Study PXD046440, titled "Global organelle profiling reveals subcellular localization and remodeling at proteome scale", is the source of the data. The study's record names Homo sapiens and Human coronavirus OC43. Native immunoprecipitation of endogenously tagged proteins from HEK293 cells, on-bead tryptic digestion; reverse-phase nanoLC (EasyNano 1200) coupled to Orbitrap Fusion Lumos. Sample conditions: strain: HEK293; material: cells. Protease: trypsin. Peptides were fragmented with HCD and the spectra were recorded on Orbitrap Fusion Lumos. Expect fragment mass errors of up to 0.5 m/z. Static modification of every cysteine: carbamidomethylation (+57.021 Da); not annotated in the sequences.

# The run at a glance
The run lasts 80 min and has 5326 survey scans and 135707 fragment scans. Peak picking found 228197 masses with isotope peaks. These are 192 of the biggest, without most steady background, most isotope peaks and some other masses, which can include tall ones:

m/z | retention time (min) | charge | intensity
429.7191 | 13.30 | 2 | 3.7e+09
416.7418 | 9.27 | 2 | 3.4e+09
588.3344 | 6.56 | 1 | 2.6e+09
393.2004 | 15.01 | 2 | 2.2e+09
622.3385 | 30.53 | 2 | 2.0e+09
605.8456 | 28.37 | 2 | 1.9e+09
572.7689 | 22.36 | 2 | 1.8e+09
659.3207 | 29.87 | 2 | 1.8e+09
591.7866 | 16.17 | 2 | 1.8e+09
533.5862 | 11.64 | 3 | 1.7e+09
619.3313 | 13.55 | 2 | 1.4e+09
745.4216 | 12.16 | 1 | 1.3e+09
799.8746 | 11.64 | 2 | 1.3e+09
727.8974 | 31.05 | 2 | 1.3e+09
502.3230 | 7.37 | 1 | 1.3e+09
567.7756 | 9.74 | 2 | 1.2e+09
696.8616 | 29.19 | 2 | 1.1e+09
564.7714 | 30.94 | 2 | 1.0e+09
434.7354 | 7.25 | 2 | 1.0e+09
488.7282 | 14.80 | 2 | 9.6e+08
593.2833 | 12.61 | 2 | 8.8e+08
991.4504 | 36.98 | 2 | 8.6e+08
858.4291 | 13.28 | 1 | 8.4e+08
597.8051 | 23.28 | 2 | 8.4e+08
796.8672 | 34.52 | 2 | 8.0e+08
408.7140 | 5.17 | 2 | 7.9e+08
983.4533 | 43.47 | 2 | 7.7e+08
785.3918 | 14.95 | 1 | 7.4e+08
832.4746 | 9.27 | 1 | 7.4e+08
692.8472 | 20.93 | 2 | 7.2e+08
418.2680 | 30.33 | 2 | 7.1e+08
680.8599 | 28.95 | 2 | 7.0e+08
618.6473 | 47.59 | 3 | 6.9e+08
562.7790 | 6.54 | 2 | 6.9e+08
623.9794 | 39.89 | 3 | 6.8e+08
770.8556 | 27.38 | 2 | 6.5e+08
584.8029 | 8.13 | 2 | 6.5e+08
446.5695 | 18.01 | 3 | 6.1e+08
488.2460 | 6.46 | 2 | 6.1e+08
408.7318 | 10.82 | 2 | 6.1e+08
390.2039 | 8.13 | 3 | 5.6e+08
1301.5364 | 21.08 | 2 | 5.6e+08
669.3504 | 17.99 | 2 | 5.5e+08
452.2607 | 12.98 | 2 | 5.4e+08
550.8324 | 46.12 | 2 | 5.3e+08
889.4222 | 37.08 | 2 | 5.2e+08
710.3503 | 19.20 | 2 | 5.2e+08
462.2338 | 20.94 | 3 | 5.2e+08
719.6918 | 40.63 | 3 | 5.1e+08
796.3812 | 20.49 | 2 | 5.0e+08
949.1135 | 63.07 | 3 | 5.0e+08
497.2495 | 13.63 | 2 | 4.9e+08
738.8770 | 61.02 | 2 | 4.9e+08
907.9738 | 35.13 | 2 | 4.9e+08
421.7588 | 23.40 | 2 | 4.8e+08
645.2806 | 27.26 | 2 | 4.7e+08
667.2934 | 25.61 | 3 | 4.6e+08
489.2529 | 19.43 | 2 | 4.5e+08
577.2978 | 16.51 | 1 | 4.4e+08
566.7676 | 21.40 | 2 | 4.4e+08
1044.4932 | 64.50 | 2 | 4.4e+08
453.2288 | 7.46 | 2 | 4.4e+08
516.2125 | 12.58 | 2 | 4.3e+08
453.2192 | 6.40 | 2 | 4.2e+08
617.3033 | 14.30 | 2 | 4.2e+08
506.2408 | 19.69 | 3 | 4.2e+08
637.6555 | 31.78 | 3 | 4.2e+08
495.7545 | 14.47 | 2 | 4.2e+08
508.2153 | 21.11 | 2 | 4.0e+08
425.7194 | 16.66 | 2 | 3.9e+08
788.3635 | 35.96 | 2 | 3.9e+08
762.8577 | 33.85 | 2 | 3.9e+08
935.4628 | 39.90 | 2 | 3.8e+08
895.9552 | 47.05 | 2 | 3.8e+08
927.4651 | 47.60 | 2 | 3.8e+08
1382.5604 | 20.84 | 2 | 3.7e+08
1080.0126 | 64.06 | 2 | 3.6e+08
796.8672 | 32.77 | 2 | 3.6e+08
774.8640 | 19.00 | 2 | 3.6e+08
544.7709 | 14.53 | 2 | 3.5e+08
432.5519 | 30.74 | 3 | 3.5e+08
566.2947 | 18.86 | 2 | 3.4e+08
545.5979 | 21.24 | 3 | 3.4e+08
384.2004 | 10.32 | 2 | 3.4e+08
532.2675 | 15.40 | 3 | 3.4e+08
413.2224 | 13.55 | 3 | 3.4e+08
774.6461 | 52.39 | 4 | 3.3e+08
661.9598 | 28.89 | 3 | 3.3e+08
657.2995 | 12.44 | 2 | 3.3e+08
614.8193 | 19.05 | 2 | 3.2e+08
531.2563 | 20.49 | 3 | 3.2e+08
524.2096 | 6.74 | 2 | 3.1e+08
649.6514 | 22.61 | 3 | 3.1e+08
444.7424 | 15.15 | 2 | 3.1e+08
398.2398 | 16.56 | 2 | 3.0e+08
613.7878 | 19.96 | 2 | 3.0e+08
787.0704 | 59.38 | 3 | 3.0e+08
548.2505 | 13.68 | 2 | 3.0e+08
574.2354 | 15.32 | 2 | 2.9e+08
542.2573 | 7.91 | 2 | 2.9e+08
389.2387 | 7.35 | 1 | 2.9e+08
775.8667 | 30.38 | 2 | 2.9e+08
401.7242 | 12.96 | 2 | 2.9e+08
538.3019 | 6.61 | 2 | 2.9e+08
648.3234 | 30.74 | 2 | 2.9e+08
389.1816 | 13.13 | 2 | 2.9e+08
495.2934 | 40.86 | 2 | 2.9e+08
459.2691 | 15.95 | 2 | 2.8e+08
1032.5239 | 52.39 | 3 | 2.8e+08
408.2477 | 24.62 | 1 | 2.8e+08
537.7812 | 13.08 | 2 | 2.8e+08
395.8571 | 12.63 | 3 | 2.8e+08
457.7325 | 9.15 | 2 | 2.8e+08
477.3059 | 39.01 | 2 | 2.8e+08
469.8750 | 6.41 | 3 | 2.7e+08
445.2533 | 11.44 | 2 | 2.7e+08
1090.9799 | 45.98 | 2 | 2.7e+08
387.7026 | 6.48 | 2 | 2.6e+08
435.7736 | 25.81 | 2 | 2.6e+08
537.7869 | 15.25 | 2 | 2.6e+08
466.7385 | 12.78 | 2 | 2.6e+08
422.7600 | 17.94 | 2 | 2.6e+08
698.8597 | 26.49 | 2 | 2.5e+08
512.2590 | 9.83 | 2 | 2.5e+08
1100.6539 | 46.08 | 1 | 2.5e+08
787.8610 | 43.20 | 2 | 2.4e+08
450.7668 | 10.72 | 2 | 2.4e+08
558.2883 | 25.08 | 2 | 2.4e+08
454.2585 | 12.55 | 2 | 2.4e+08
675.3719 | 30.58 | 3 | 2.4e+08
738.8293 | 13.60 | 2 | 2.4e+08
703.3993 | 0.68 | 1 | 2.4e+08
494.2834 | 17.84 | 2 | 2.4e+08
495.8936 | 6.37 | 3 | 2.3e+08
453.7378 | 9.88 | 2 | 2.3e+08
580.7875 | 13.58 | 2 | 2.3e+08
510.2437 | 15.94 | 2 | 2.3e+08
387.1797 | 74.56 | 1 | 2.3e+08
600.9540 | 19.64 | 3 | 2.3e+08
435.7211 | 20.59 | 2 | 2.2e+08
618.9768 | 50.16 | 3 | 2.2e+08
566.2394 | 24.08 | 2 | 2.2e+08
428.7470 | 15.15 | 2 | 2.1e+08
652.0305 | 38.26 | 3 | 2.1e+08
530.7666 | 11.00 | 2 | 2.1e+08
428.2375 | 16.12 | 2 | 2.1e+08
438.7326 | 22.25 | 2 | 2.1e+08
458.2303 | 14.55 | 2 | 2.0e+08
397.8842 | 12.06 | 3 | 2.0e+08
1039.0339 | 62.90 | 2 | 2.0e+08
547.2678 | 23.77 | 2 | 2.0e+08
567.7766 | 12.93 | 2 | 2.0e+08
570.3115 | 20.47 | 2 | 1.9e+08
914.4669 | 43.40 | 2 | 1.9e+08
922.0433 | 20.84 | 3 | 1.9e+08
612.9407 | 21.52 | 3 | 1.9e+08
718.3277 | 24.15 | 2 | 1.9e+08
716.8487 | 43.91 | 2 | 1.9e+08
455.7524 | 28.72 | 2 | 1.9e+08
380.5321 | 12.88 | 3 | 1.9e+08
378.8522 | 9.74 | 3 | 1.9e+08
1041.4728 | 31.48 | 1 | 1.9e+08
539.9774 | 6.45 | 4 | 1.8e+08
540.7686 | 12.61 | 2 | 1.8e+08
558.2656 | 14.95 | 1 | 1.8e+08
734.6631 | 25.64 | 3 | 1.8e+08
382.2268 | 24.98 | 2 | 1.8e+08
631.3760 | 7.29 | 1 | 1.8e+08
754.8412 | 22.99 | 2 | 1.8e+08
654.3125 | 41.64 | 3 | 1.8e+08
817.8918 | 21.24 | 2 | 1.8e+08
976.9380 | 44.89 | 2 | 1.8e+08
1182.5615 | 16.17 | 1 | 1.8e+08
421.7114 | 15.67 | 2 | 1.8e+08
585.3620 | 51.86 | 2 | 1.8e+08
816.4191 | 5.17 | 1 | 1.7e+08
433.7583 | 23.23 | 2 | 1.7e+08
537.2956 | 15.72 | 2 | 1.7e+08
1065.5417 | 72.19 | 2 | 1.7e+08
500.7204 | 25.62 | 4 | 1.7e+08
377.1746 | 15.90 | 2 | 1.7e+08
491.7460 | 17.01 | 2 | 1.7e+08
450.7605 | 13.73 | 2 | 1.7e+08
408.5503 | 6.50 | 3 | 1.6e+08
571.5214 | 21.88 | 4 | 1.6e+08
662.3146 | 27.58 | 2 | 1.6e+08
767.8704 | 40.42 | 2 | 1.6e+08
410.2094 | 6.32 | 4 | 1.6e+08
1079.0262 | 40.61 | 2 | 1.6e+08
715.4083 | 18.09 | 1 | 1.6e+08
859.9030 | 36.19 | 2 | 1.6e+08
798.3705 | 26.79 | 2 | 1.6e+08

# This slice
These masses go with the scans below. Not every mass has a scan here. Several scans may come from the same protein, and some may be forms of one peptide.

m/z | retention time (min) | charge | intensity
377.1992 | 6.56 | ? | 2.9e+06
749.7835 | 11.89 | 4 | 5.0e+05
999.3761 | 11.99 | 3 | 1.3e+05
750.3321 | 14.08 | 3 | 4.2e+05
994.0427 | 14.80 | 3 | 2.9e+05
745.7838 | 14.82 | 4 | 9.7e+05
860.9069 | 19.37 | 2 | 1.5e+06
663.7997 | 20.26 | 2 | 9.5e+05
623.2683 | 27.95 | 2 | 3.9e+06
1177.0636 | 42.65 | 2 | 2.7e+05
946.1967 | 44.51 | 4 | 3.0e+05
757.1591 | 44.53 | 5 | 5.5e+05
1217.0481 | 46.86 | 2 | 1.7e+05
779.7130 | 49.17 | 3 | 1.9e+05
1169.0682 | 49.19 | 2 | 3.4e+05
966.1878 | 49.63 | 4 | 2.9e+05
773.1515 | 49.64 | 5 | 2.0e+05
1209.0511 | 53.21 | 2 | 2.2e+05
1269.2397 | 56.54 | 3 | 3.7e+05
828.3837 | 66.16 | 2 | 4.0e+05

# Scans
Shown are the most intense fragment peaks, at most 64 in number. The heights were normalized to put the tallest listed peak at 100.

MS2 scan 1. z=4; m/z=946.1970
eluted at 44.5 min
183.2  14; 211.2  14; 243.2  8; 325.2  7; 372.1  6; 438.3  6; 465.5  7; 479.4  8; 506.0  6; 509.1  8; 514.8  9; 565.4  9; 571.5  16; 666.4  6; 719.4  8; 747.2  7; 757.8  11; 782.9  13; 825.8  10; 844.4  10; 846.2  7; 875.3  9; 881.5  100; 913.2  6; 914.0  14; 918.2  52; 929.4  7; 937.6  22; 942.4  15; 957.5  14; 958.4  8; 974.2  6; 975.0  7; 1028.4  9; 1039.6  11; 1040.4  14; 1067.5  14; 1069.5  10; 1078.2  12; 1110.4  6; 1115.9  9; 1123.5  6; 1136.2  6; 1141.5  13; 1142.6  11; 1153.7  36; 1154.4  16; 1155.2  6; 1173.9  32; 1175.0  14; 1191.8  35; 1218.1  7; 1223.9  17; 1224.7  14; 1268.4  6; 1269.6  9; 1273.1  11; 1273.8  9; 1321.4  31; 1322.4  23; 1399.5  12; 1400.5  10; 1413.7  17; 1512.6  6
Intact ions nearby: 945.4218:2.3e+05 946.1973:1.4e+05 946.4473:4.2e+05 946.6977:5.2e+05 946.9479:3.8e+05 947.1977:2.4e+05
Matched peaks: 243.2 -> y2+, 372.1 -> y3+, 509.1 -> y4+, 747.2 -> y6+, 1268.4 -> y10+, 1399.5 -> y11+, 1512.6 -> y12+, 1067.5 -> y18++, 1173.9 -> y20++, 782.9 -> y20+++, 1321.4 -> y23++, 881.5 -> y23+++, 1039.6 -> y28+++, 1078.2 -> y29+++, 1153.7 -> y31+++, 211.2 -> b2+, 438.3 -> b4+, 666.4 -> b6+, 957.5 -> b9+, 479.4 -> b9++, 1141.5 -> b11+, 571.5 -> b11++, 719.4 -> b14++, 918.2 -> b18++, 757.8 -> b22+++, 937.6 -> b19-H2O++, 183.2 -> a2+, 1115.9 -> y19-H2O++ or y30+++, 1223.9 -> y33+++ or y21++, 958.4 -> b9+ M+1, 1142.6 -> b11+ M+1, 1400.5 -> y11+ M+1
Best hit: IPLNLDGPHPSPPTPDSVGQLHIMDYNETHHEHS [99%]
From: Hamartin (TSC1, Q92574)

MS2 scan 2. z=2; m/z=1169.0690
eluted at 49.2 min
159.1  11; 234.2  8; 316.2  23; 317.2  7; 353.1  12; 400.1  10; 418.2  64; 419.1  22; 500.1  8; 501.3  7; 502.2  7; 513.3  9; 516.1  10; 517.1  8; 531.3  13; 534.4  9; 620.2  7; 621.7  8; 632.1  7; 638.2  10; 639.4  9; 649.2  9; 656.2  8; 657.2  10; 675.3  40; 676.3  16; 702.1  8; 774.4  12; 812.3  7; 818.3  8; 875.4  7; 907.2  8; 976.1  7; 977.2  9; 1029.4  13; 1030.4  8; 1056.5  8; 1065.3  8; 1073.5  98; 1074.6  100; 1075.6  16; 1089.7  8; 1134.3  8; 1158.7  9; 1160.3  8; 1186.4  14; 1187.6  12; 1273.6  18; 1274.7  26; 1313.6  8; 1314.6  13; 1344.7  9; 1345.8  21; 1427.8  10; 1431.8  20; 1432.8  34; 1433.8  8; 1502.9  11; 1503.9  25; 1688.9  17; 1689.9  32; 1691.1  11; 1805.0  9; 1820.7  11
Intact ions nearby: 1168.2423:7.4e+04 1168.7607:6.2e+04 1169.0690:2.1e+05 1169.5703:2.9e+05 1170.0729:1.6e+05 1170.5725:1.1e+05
Matched peaks: 234.2 -> y2+, 418.2 -> y4+, 531.3 -> y5+, 675.3 -> y7+, 774.4 -> y8+, 875.4 -> y9+, 1073.5 -> y11+, 1273.6 -> y13+, 1344.7 -> y14+, 1431.8 -> y15+, 1502.9 -> y16+, 1688.9 -> y18+, 316.2 -> b2+, 649.2 -> b5+, 513.3 -> y5-H2O+, 1056.5 -> y11-NH3+, 500.1 -> b4-H2O+, 632.1 -> b5-NH3+, 818.3 -> b7-NH3+, 400.1 -> y4-H2O+ or b3-NH3+, 1160.3 -> prec-H2O++, 419.1 -> y4+ M+1, 676.3 -> y7+ M+1
Best hit: WETTMGEASASIPTTVGSLPSSK [99%]
From: Hamartin (TSC1, Q92574)

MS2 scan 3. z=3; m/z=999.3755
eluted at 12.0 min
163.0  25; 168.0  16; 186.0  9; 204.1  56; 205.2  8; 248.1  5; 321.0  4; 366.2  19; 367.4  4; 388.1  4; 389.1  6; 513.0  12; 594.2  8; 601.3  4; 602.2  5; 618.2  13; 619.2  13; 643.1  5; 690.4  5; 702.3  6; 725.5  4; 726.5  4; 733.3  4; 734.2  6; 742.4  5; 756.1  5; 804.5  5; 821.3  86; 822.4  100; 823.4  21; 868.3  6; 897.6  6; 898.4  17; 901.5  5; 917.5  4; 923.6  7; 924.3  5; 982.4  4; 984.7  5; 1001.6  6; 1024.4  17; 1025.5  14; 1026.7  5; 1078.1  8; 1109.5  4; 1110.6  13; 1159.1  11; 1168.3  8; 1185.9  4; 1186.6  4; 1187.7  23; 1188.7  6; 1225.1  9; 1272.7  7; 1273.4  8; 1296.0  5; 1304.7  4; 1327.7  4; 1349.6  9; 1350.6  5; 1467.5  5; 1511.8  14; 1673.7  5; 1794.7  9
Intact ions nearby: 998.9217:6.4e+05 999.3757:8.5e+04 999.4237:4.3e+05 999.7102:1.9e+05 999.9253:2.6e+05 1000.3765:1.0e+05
Matched peaks: 248.1 -> y2+, 742.4 -> y7+, 1272.7 -> y12+, 1001.6 -> y19++, 1304.7 -> y24++, 923.6 -> y25+++, 389.1 -> b3+, 1225.1 -> b22++
Best hit: LDCCNDGCSDSM(+15.99)VGHNEEASGHNGETK [90%]
From: Hamartin (TSC1, Q92574)

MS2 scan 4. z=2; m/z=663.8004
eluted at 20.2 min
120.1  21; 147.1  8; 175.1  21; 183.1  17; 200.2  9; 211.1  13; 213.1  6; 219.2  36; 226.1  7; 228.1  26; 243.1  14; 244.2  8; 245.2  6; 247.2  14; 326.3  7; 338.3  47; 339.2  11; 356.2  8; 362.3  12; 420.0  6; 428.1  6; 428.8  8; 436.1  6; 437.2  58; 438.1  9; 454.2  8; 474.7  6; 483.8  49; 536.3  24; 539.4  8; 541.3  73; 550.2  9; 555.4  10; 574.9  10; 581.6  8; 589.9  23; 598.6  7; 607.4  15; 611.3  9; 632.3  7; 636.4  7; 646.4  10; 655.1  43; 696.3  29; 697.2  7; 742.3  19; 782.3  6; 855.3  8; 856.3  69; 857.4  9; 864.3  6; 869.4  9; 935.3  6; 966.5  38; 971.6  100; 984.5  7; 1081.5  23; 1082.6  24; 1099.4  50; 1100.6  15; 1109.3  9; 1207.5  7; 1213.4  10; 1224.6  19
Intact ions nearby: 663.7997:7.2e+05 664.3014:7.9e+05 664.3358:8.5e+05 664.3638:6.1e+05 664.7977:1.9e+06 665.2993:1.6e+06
Matched peaks: 175.1 -> y1+, 338.3 -> y2+, 437.2 -> y3+, 536.3 -> y4+, 696.3 -> y5+, 856.3 -> y6+, 428.8 -> y6++, 971.6 -> y7+, 1099.4 -> y8+, 550.2 -> y8++, 1213.4 -> y9+, 607.4 -> y9++, 228.1 -> b2+, 356.2 -> b3+, 1081.5 -> y8-H2O+, 541.3 -> y8-H2O++, 211.1 -> b2-NH3+, 454.2 -> b4-NH3+, 200.2 -> a2+, 655.1 -> prec-H2O++, 438.1 -> y3+ M+1, 697.2 -> y5+ M+1, 857.4 -> y6+ M+1, 1100.6 -> y8+ M+1
Best hit: LNQDCCVVYR [99%]
From: Serine/threonine-protein kinase A-Raf (ARAF, P10398)

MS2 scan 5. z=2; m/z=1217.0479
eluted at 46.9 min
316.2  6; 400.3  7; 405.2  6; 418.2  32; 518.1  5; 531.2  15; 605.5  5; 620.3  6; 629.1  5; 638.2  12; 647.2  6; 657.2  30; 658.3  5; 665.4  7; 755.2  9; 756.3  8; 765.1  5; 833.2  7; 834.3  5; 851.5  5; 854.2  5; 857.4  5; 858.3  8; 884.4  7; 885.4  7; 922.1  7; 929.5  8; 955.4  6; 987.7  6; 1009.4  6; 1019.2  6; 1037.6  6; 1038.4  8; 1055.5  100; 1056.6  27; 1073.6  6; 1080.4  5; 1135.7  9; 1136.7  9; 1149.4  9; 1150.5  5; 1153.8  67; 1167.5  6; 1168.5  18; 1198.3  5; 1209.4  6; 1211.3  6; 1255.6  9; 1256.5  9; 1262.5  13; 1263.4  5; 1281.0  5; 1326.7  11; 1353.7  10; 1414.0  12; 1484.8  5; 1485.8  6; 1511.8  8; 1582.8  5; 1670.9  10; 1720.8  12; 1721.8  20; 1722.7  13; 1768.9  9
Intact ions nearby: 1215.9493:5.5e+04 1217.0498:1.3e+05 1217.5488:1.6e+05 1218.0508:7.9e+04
Against scan 2, this peptide measures about 95.96 Da heavier. Shared peaks include scan 2's b2+, y4+ and y5+.
Matched peaks: 418.2 -> y4+, 531.2 -> y5+, 755.2 -> y7+, 955.4 -> y9+, 1153.8 -> y11+, 1353.7 -> y13+, 1511.8 -> y15+, 1582.8 -> y16+, 1768.9 -> y18+, 316.2 -> b2+, 665.4 -> b5+, 851.5 -> b7+, 1009.4 -> b9+, 1080.4 -> b10+, 1167.5 -> b11+, 657.2 -> y7-H3PO4+, 857.4 -> y9-H3PO4+, 1055.5 -> y11-H3PO4+, 1135.7 -> y11-H2O+, 1255.6 -> y13-H3PO4+, 1326.7 -> y14-H3PO4+, 1414.0 -> y15-H3PO4+, 1484.8 -> y16-H3PO4+, 1670.9 -> y18-H3PO4+, 647.2 -> b5-H2O+, 833.2 -> b7-H2O+, 1149.4 -> b11-H2O+, 1262.5 -> b12-H2O+, 658.3 -> y7-H3PO4+ M+1, 1150.5 -> b11-H2O+ M+1, 1263.4 -> b12-H2O+ M+1, 1485.8 -> y16-H3PO4+ M+1
Best hit: WETTM(+15.99)GEASASIPTTVGS(+79.97)LPSSK [95%]
From: Hamartin (TSC1, Q92574)

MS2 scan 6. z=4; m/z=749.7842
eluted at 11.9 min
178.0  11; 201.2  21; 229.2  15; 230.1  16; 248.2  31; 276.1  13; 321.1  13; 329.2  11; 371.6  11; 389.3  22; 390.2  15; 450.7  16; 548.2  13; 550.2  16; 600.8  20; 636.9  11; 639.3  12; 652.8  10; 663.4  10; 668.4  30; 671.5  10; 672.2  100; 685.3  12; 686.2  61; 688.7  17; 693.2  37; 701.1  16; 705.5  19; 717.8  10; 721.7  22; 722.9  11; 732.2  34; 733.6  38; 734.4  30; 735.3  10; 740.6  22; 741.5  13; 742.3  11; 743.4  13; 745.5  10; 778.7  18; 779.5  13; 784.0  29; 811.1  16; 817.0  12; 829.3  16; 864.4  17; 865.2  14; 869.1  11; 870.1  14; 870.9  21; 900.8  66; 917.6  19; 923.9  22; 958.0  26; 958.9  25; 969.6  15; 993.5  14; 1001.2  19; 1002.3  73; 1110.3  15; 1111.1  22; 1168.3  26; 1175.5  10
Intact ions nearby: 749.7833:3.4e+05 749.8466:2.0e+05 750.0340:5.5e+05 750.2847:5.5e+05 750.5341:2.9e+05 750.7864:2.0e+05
Matched peaks: 248.2 -> y2+, 548.2 -> y5+, 685.3 -> y6+, 829.3 -> y8+, 450.7 -> y9++, 636.9 -> y12++, 705.5 -> y13++, 733.6 -> y14++, 900.8 -> y17++, 600.8 -> y17+++, 958.0 -> y18++, 639.3 -> y18+++, 721.7 -> y20+++, 1110.3 -> y21++, 740.6 -> y21+++, 229.2 -> b2+, 389.3 -> b3+, 663.4 -> b5+, 201.2 -> a2+, 668.4 -> y6-NH3+ or y19+++, 745.5 -> prec-H2O++++
Best hit: LDCCNDGCSDSM(+15.99)VGHNEEASGHNGETK [99%]
From: Hamartin (TSC1, Q92574)

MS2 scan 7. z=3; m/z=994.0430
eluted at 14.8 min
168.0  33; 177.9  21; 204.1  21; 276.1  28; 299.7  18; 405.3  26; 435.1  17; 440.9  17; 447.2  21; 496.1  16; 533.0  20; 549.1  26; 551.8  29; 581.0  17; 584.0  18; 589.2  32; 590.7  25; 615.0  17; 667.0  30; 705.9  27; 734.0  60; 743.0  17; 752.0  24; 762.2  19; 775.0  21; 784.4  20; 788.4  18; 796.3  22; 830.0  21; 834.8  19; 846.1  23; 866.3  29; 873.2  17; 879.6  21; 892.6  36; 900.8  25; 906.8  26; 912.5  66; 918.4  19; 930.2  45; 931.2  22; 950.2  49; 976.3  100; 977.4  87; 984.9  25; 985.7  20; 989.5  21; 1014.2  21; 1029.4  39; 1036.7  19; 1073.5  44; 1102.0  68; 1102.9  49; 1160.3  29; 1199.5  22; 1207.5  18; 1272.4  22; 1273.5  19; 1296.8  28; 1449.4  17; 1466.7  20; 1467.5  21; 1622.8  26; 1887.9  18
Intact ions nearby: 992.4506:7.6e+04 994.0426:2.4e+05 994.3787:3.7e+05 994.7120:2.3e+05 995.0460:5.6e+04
Compared with scan 3, this peptide measures about 16.00 Da lighter. Recurring here: scan 3's y12+. Shifted by that mass, divided by the ion's charge: scan 3's y24++ to 1296.8, y25+++ to 918.4.
Matched peaks: 1029.4 -> y10+, 1272.4 -> y12+, 1466.7 -> y14+, 734.0 -> y14++, 892.6 -> y17++, 950.2 -> y18++, 1073.5 -> y20++, 1102.0 -> y21++, 1296.8 -> y24++, 918.4 -> y25+++, 549.1 -> b4+, 976.3 -> b17++, 1207.5 -> y23-H2O++, 846.1 -> b15-H2O++ or b15-NH3++, 1273.5 -> y12+ M+1
Best hit: LDCCNDGCSDSMVGHNEEASGHNGETK [90%]
From: Hamartin (TSC1, Q92574)

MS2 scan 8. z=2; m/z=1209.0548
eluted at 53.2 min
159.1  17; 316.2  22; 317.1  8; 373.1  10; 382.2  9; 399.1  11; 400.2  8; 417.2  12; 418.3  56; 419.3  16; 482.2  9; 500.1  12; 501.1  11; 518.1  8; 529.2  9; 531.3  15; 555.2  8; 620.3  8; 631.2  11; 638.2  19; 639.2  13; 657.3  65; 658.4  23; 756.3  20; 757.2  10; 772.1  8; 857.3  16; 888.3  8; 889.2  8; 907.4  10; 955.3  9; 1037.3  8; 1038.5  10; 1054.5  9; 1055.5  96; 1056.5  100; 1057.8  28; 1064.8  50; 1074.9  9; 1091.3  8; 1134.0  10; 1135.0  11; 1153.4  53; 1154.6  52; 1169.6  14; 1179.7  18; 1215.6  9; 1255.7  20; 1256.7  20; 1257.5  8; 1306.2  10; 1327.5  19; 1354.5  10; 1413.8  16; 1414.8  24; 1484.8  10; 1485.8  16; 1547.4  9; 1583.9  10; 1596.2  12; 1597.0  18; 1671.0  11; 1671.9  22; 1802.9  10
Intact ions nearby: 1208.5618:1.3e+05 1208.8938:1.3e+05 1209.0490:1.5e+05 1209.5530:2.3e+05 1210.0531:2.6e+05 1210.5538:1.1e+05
Compared with scan 5, this peptide measures about 15.99 Da lighter. Recurring here: scan 5's b2+, y4+, y5+, y9+ and y11+.
Matched peaks: 418.3 -> y4+, 531.3 -> y5+, 955.3 -> y9+, 1056.5 -> y10+, 1153.4 -> y11+, 316.2 -> b2+, 417.2 -> b3+, 518.1 -> b4+, 657.3 -> y7-H3PO4+, 1038.5 -> y10-H2O+, 1055.5 -> y11-H3PO4+, 1255.7 -> y13-H3PO4+, 1413.8 -> y15-H3PO4+, 1484.8 -> y16-H3PO4+, 1671.0 -> y18-H3PO4+, 399.1 -> b3-H2O+, 631.2 -> b5-H2O+, 888.3 -> b8-H2O+, 419.3 -> y4+ M+1, 658.4 -> y7-H3PO4+ M+1, 1256.7 -> y13-H3PO4+ M+1
Best hit: WETTMGEASASIPTTVGS(+79.97)LPSSK [95%]
From: Hamartin (TSC1, Q92574)

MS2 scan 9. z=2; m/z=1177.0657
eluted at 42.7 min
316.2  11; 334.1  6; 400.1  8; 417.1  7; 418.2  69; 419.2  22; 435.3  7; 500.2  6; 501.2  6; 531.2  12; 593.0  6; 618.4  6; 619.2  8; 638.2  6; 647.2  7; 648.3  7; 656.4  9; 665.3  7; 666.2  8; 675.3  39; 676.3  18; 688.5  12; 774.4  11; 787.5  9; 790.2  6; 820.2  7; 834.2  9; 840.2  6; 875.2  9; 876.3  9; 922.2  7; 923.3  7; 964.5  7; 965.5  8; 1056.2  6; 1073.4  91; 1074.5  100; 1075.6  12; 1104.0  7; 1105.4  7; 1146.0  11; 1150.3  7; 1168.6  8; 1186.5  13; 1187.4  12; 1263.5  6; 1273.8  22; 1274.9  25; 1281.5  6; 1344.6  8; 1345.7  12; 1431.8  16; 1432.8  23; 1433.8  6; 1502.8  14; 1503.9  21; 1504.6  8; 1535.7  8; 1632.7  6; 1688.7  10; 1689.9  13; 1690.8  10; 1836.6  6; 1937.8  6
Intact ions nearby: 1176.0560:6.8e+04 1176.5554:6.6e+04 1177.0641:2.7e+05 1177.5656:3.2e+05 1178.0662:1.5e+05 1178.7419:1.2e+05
Against scan 2, this peptide measures about 15.99 Da heavier. The peaks in common include that scan's y8+, y9+, y11+, y13+, y14+, y15+, y16+ and y18+. Shifted by that mass: that scan's b5+ to 665.3.
Matched peaks: 418.2 -> y4+, 531.2 -> y5+, 618.4 -> y6+, 675.3 -> y7+, 774.4 -> y8+, 875.2 -> y9+, 1073.4 -> y11+, 1186.5 -> y12+, 1273.8 -> y13+, 1344.6 -> y14+, 1431.8 -> y15+, 1502.8 -> y16+, 1688.7 -> y18+, 316.2 -> b2+, 417.1 -> b3+, 665.3 -> b5+, 922.2 -> b8+, 500.2 -> b4-H2O+, 647.2 -> b5-H2O+, 834.2 -> b7-NH3+, 1263.5 -> b12-NH3+, 400.1 -> y4-H2O+ or b3-NH3+, 419.2 -> y4+ M+1, 676.3 -> y7+ M+1, 1187.4 -> y12+ M+1
Best hit: WETTM(+15.99)GEASASIPTTVGSLPSSK [99%]
From: Hamartin (TSC1, Q92574)

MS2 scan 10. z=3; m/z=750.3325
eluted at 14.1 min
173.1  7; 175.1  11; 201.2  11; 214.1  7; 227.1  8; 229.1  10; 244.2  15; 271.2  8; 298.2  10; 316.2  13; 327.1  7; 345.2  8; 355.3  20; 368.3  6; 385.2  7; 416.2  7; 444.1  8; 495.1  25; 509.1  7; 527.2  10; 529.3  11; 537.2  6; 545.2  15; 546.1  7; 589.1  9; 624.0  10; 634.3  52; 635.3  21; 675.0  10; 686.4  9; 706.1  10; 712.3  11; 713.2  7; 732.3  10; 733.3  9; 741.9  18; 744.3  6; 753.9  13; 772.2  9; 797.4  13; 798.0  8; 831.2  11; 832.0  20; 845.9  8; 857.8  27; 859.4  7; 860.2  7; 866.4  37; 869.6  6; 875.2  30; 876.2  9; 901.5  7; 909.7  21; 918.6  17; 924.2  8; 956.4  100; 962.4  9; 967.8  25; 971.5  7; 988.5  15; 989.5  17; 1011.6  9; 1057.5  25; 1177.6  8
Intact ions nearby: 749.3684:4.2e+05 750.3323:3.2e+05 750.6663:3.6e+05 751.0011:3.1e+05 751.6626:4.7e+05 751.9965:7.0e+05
Matched peaks: 175.1 -> y1+, 634.3 -> y5+, 988.5 -> y8+, 797.4 -> y14++, 924.2 -> y16++, 967.8 -> y17++, 229.1 -> b4+, 316.2 -> b5+, 831.2 -> b10+, 416.2 -> b10++, 971.5 -> y8-NH3+, 875.2 -> y16-H3PO4++, 918.6 -> y17-H3PO4++, 298.2 -> b5-H2O+, 385.2 -> b6-H2O+, 635.3 -> y5+ M+1
Best hit: GGGGSSSS(+79.97)SSELSTPEKPPHQR [30%] or GGGGSSS(+79.97)SSSELSTPEKPPHQR [25%] or GGGGSSSSS(+79.97)SELSTPEKPPHQR [15%] or GGGGSSSSSS(+79.97)ELSTPEKPPHQR [10%] or anything else [20%]
The site of the modification is ambiguous.
From: Hamartin (TSC1, Q92574), if the peptide is right

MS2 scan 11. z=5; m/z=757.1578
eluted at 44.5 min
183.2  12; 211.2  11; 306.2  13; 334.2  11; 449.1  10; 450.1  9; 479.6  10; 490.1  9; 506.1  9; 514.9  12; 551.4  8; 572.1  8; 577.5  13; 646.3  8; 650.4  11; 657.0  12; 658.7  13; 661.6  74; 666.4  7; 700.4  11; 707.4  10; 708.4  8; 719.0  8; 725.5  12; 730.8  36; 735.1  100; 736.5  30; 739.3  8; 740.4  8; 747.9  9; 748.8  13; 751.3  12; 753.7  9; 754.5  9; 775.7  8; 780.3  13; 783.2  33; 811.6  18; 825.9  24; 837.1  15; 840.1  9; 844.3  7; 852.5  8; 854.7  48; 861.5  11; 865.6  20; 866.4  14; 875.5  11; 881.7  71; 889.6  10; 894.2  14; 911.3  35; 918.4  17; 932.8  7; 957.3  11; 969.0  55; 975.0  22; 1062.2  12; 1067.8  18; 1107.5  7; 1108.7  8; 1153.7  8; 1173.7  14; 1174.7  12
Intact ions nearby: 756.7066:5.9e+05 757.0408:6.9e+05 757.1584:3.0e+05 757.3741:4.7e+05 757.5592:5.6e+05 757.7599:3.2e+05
The same neutral mass as scan 1, in a different charge state and at about the same time. Shared peaks include that scan's b2+, b6+, b14++, b18++, y18++, y20++ and y20+++.
Matched peaks: 646.3 -> y5+, 577.5 -> y9++, 700.4 -> y11++, 1067.8 -> y18++, 1173.7 -> y20++, 783.2 -> y20+++, 211.2 -> b2+, 551.4 -> b5+, 666.4 -> b6+, 719.0 -> b14++, 918.4 -> b18++, 306.2 -> b3-H2O+, 183.2 -> a2+, 753.7 -> prec-H2O^5
Best hit: IPLNLDGPHPSPPTPDSVGQLHIMDYNETHHEHS [90%]
From: Hamartin (TSC1, Q92574)

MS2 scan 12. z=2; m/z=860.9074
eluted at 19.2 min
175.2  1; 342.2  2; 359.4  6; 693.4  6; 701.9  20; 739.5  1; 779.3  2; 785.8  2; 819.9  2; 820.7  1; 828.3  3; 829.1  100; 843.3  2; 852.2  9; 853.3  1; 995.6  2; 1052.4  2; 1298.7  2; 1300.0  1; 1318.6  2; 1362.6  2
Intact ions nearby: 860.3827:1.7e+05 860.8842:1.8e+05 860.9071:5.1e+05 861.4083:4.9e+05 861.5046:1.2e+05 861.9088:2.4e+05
Matched peaks: 175.2 -> y1+, 359.4 -> y3+, 995.6 -> y10+, 701.9 -> y14++, 1362.6 -> b13+, 342.2 -> y3-NH3+, 852.2 -> prec-H2O++
Best hit: (+42.01)-M(+15.99)EPPRGPPANGAEPSR [90%]
From: Serine/threonine-protein kinase A-Raf (ARAF, P10398)

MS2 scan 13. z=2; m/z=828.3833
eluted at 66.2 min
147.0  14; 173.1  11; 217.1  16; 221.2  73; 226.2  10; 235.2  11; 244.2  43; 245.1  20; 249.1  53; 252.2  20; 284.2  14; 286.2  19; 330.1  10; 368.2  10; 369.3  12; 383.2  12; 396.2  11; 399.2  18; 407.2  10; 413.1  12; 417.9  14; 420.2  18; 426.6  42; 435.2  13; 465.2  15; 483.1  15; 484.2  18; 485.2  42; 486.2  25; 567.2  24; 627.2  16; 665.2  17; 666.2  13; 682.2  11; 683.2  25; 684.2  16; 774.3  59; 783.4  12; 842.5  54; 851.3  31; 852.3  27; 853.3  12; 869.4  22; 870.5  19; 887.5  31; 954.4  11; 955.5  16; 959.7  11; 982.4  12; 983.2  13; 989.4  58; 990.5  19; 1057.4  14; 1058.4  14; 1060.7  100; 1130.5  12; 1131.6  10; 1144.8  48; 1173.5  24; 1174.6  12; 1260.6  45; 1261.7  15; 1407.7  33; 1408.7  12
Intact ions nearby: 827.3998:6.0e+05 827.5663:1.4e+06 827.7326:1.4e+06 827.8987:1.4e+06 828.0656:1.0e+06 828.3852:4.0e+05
Matched peaks: 147.0 -> y1+, 420.2 -> y3+, 567.2 -> y4+, 682.2 -> y5+, 842.5 -> y6+, 989.4 -> y7+, 1060.7 -> y8+, 1173.5 -> y9+, 1260.6 -> y10+, 1407.7 -> y11+, 249.1 -> b2+, 396.2 -> b3+, 483.1 -> b4+, 465.2 -> b4-H2O+, 221.2 -> a2+, 368.2 -> a3+, 990.5 -> y7+ M+1, 1174.6 -> y9+ M+1, 1261.7 -> y10+ M+1, 1408.7 -> y11+ M+1
Best hit: TFFSLAFCDFCLK [99%]
From: Serine/threonine-protein kinase A-Raf (ARAF, P10398)

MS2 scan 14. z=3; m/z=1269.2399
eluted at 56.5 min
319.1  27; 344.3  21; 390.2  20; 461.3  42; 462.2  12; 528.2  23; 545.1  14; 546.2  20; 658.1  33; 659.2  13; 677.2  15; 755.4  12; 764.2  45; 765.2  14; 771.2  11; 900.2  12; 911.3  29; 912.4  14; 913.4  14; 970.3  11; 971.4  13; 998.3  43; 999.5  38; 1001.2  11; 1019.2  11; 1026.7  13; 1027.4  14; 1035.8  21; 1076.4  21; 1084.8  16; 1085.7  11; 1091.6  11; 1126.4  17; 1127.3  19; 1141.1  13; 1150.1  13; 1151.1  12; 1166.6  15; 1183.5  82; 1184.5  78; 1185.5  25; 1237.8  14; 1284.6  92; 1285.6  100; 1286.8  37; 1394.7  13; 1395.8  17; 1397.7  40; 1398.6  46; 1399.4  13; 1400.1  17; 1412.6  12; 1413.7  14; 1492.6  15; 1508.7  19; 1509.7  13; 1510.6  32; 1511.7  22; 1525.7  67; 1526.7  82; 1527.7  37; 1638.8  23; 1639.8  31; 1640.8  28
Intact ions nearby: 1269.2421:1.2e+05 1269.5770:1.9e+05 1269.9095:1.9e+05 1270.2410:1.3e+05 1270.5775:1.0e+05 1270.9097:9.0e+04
Matched peaks: 319.1 -> y3+, 390.2 -> y4+, 461.3 -> y5+, 677.2 -> y7+, 764.2 -> y8+, 911.3 -> y9+, 998.3 -> y10+, 1126.4 -> y11+, 1183.5 -> y12+, 1284.6 -> y13+, 1397.7 -> y14+, 1525.7 -> y15+, 1638.8 -> y16+, 344.3 -> b7++, 971.4 -> b9+, 1510.6 -> b14+, 1084.8 -> b20++, 1141.1 -> b21++, 1508.7 -> y15-NH3+, 1412.6 -> b14-H3PO4+, 1492.6 -> b14-H2O+, 755.4 -> b15-H3PO4++, 1035.8 -> b20-H3PO4++, 1395.8 -> b26-H2O++, 462.2 -> y5+ M+1, 765.2 -> y8+ M+1, 912.4 -> y9+ M+1, 1184.5 -> y12+ M+1, 1511.7 -> b14+ M+1
Best hit: STSTPNVHM(+15.99)VS(+79.97)TTAPMDSNLIQLTGQSFSTDAAGSR [40%] or STST(+79.97)PNVHM(+15.99)VSTTAPMDSNLIQLTGQSFSTDAAGSR [20%] or STS(+79.97)TPNVHM(+15.99)VSTTAPMDSNLIQLTGQSFSTDAAGSR [10%] or STSTPNVHM(+15.99)VST(+79.97)TAPMDSNLIQLTGQSFSTDAAGSR [10%] or anything else [20%]
The site of the modification is ambiguous.
From: Serine/threonine-protein kinase A-Raf (ARAF, P10398), if the peptide is right

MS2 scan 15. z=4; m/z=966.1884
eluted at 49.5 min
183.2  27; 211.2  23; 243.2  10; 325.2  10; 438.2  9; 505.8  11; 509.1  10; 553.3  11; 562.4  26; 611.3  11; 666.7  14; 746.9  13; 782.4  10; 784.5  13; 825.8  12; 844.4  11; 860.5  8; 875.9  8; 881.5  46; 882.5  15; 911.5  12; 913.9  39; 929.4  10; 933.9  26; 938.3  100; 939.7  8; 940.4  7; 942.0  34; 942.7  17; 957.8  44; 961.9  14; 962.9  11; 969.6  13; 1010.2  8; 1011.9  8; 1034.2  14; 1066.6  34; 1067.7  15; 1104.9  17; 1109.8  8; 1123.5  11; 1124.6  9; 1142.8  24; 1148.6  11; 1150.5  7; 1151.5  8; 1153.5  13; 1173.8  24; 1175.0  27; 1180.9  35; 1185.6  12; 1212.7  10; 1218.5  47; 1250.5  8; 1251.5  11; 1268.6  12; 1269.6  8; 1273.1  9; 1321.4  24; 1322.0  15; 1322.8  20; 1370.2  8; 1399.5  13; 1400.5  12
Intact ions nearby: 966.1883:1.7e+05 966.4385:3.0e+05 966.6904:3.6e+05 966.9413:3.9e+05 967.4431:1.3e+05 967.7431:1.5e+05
Relative to scan 1, this peptide measures about 79.97 Da heavier. Recurring here: that scan's b6+, b9+, y2+, y10+, y11+, y20++, y23++ and y23+++. Moved by the same mass, divided by the ion's charge: that scan's b22+++ to 784.5, y28+++ to 1066.6, y29+++ to 1104.9.
Matched peaks: 243.2 -> y2+, 1153.5 -> y9+, 1268.6 -> y10+, 1399.5 -> y11+, 825.8 -> y13++, 1173.8 -> y20++, 1321.4 -> y23++, 881.5 -> y23+++, 969.6 -> y25+++, 1066.6 -> y28+++, 1104.9 -> y29+++, 211.2 -> b2+, 666.7 -> b6+, 957.8 -> b9+, 784.5 -> b22+++, 1109.8 -> y30-H3PO4+++, 939.7 -> b9-H2O+, 562.4 -> b11-H3PO4++, 942.0 -> prec-H3PO4++++, 1269.6 -> y10+ M+1, 1400.5 -> y11+ M+1
Best hit: IPLNLDGPHPS(+79.97)PPTPDSVGQLHIMDYNETHHEHS [90%]
From: Hamartin (TSC1, Q92574)

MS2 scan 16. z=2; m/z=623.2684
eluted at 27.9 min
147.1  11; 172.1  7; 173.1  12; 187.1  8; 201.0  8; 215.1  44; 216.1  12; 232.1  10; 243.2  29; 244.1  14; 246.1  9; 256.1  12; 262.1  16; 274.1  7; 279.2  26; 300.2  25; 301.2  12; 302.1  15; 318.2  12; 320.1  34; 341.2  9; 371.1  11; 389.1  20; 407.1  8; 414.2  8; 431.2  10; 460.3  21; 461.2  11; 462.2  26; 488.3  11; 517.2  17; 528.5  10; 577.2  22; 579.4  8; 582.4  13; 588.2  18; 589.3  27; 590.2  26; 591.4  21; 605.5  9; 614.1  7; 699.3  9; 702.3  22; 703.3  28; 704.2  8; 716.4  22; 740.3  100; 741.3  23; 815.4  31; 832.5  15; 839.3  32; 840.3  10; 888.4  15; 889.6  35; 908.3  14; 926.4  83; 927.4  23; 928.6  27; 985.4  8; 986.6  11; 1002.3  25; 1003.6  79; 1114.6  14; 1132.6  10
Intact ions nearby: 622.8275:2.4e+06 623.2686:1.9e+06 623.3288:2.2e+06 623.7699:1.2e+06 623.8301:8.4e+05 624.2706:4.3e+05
Matched peaks: 147.1 -> y1+, 262.1 -> y2+, 462.2 -> y4+, 577.2 -> y5+, 740.3 -> y6+, 839.3 -> y7+, 926.4 -> y8+, 173.1 -> b2+, 320.1 -> b3+, 407.1 -> b4+, 908.3 -> y8-H2O+, 302.1 -> b3-H2O+, 389.1 -> b4-H2O+, 614.1 -> prec-H2O++, 741.3 -> y6+ M+1, 840.3 -> y7+ M+1, 927.4 -> y8+ M+1
Best hit: DGM(+15.99)SVYDSLDK [99%]
From: Serine/threonine-protein kinase A-Raf (ARAF, P10398)

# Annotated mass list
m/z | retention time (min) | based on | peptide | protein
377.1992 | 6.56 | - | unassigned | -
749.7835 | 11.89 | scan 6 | LDCCNDGCSDSM(+15.99)VGHNEEASGHNGETK | TSC1
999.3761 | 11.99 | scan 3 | LDCCNDGCSDSM(+15.99)VGHNEEASGHNGETK | TSC1
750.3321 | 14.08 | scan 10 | GGGGSSSS(+79.97)SSELSTPEKPPHQR (only a guess) | TSC1, if the peptide is right
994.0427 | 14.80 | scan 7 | LDCCNDGCSDSMVGHNEEASGHNGETK | TSC1
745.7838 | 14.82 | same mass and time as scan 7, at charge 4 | LDCCNDGCSDSMVGHNEEASGHNGETK | TSC1
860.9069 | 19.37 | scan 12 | (+42.01)-M(+15.99)EPPRGPPANGAEPSR | ARAF
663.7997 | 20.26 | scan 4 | LNQDCCVVYR | ARAF
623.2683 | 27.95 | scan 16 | DGM(+15.99)SVYDSLDK | ARAF
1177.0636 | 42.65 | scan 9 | WETTM(+15.99)GEASASIPTTVGSLPSSK | TSC1
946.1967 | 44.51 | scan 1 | IPLNLDGPHPSPPTPDSVGQLHIMDYNETHHEHS | TSC1
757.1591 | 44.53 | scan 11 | IPLNLDGPHPSPPTPDSVGQLHIMDYNETHHEHS | TSC1
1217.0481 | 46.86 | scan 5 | WETTM(+15.99)GEASASIPTTVGS(+79.97)LPSSK | TSC1
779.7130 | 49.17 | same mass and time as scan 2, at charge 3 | WETTMGEASASIPTTVGSLPSSK | TSC1
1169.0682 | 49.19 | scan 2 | WETTMGEASASIPTTVGSLPSSK | TSC1
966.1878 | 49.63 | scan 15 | IPLNLDGPHPS(+79.97)PPTPDSVGQLHIMDYNETHHEHS | TSC1
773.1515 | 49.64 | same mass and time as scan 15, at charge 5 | IPLNLDGPHPS(+79.97)PPTPDSVGQLHIMDYNETHHEHS | TSC1
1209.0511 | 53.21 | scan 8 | WETTMGEASASIPTTVGS(+79.97)LPSSK | TSC1
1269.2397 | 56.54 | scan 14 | STSTPNVHM(+15.99)VS(+79.97)TTAPMDSNLIQLTGQSFSTDAAGSR (only a guess) | ARAF, if the peptide is right
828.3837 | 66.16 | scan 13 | TFFSLAFCDFCLK | ARAF

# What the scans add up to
- Scans 1, 2, 3, 5, 6, 7, 8, 9, 11 and 15: 3 peptides of Hamartin (TSC1, Q92574). These scans cover residues 993-1019, 1063-1085 and 1131-1164 of its 1164 residues. Scan 10 may belong here too.
- Scans 4, 12, 13 and 16: 4 peptides of Serine/threonine-protein kinase A-Raf (ARAF, P10398). These scans cover residues 1-16, 37-47, 54-63 and 105-117 of its 606 residues. Scan 14 may belong here too.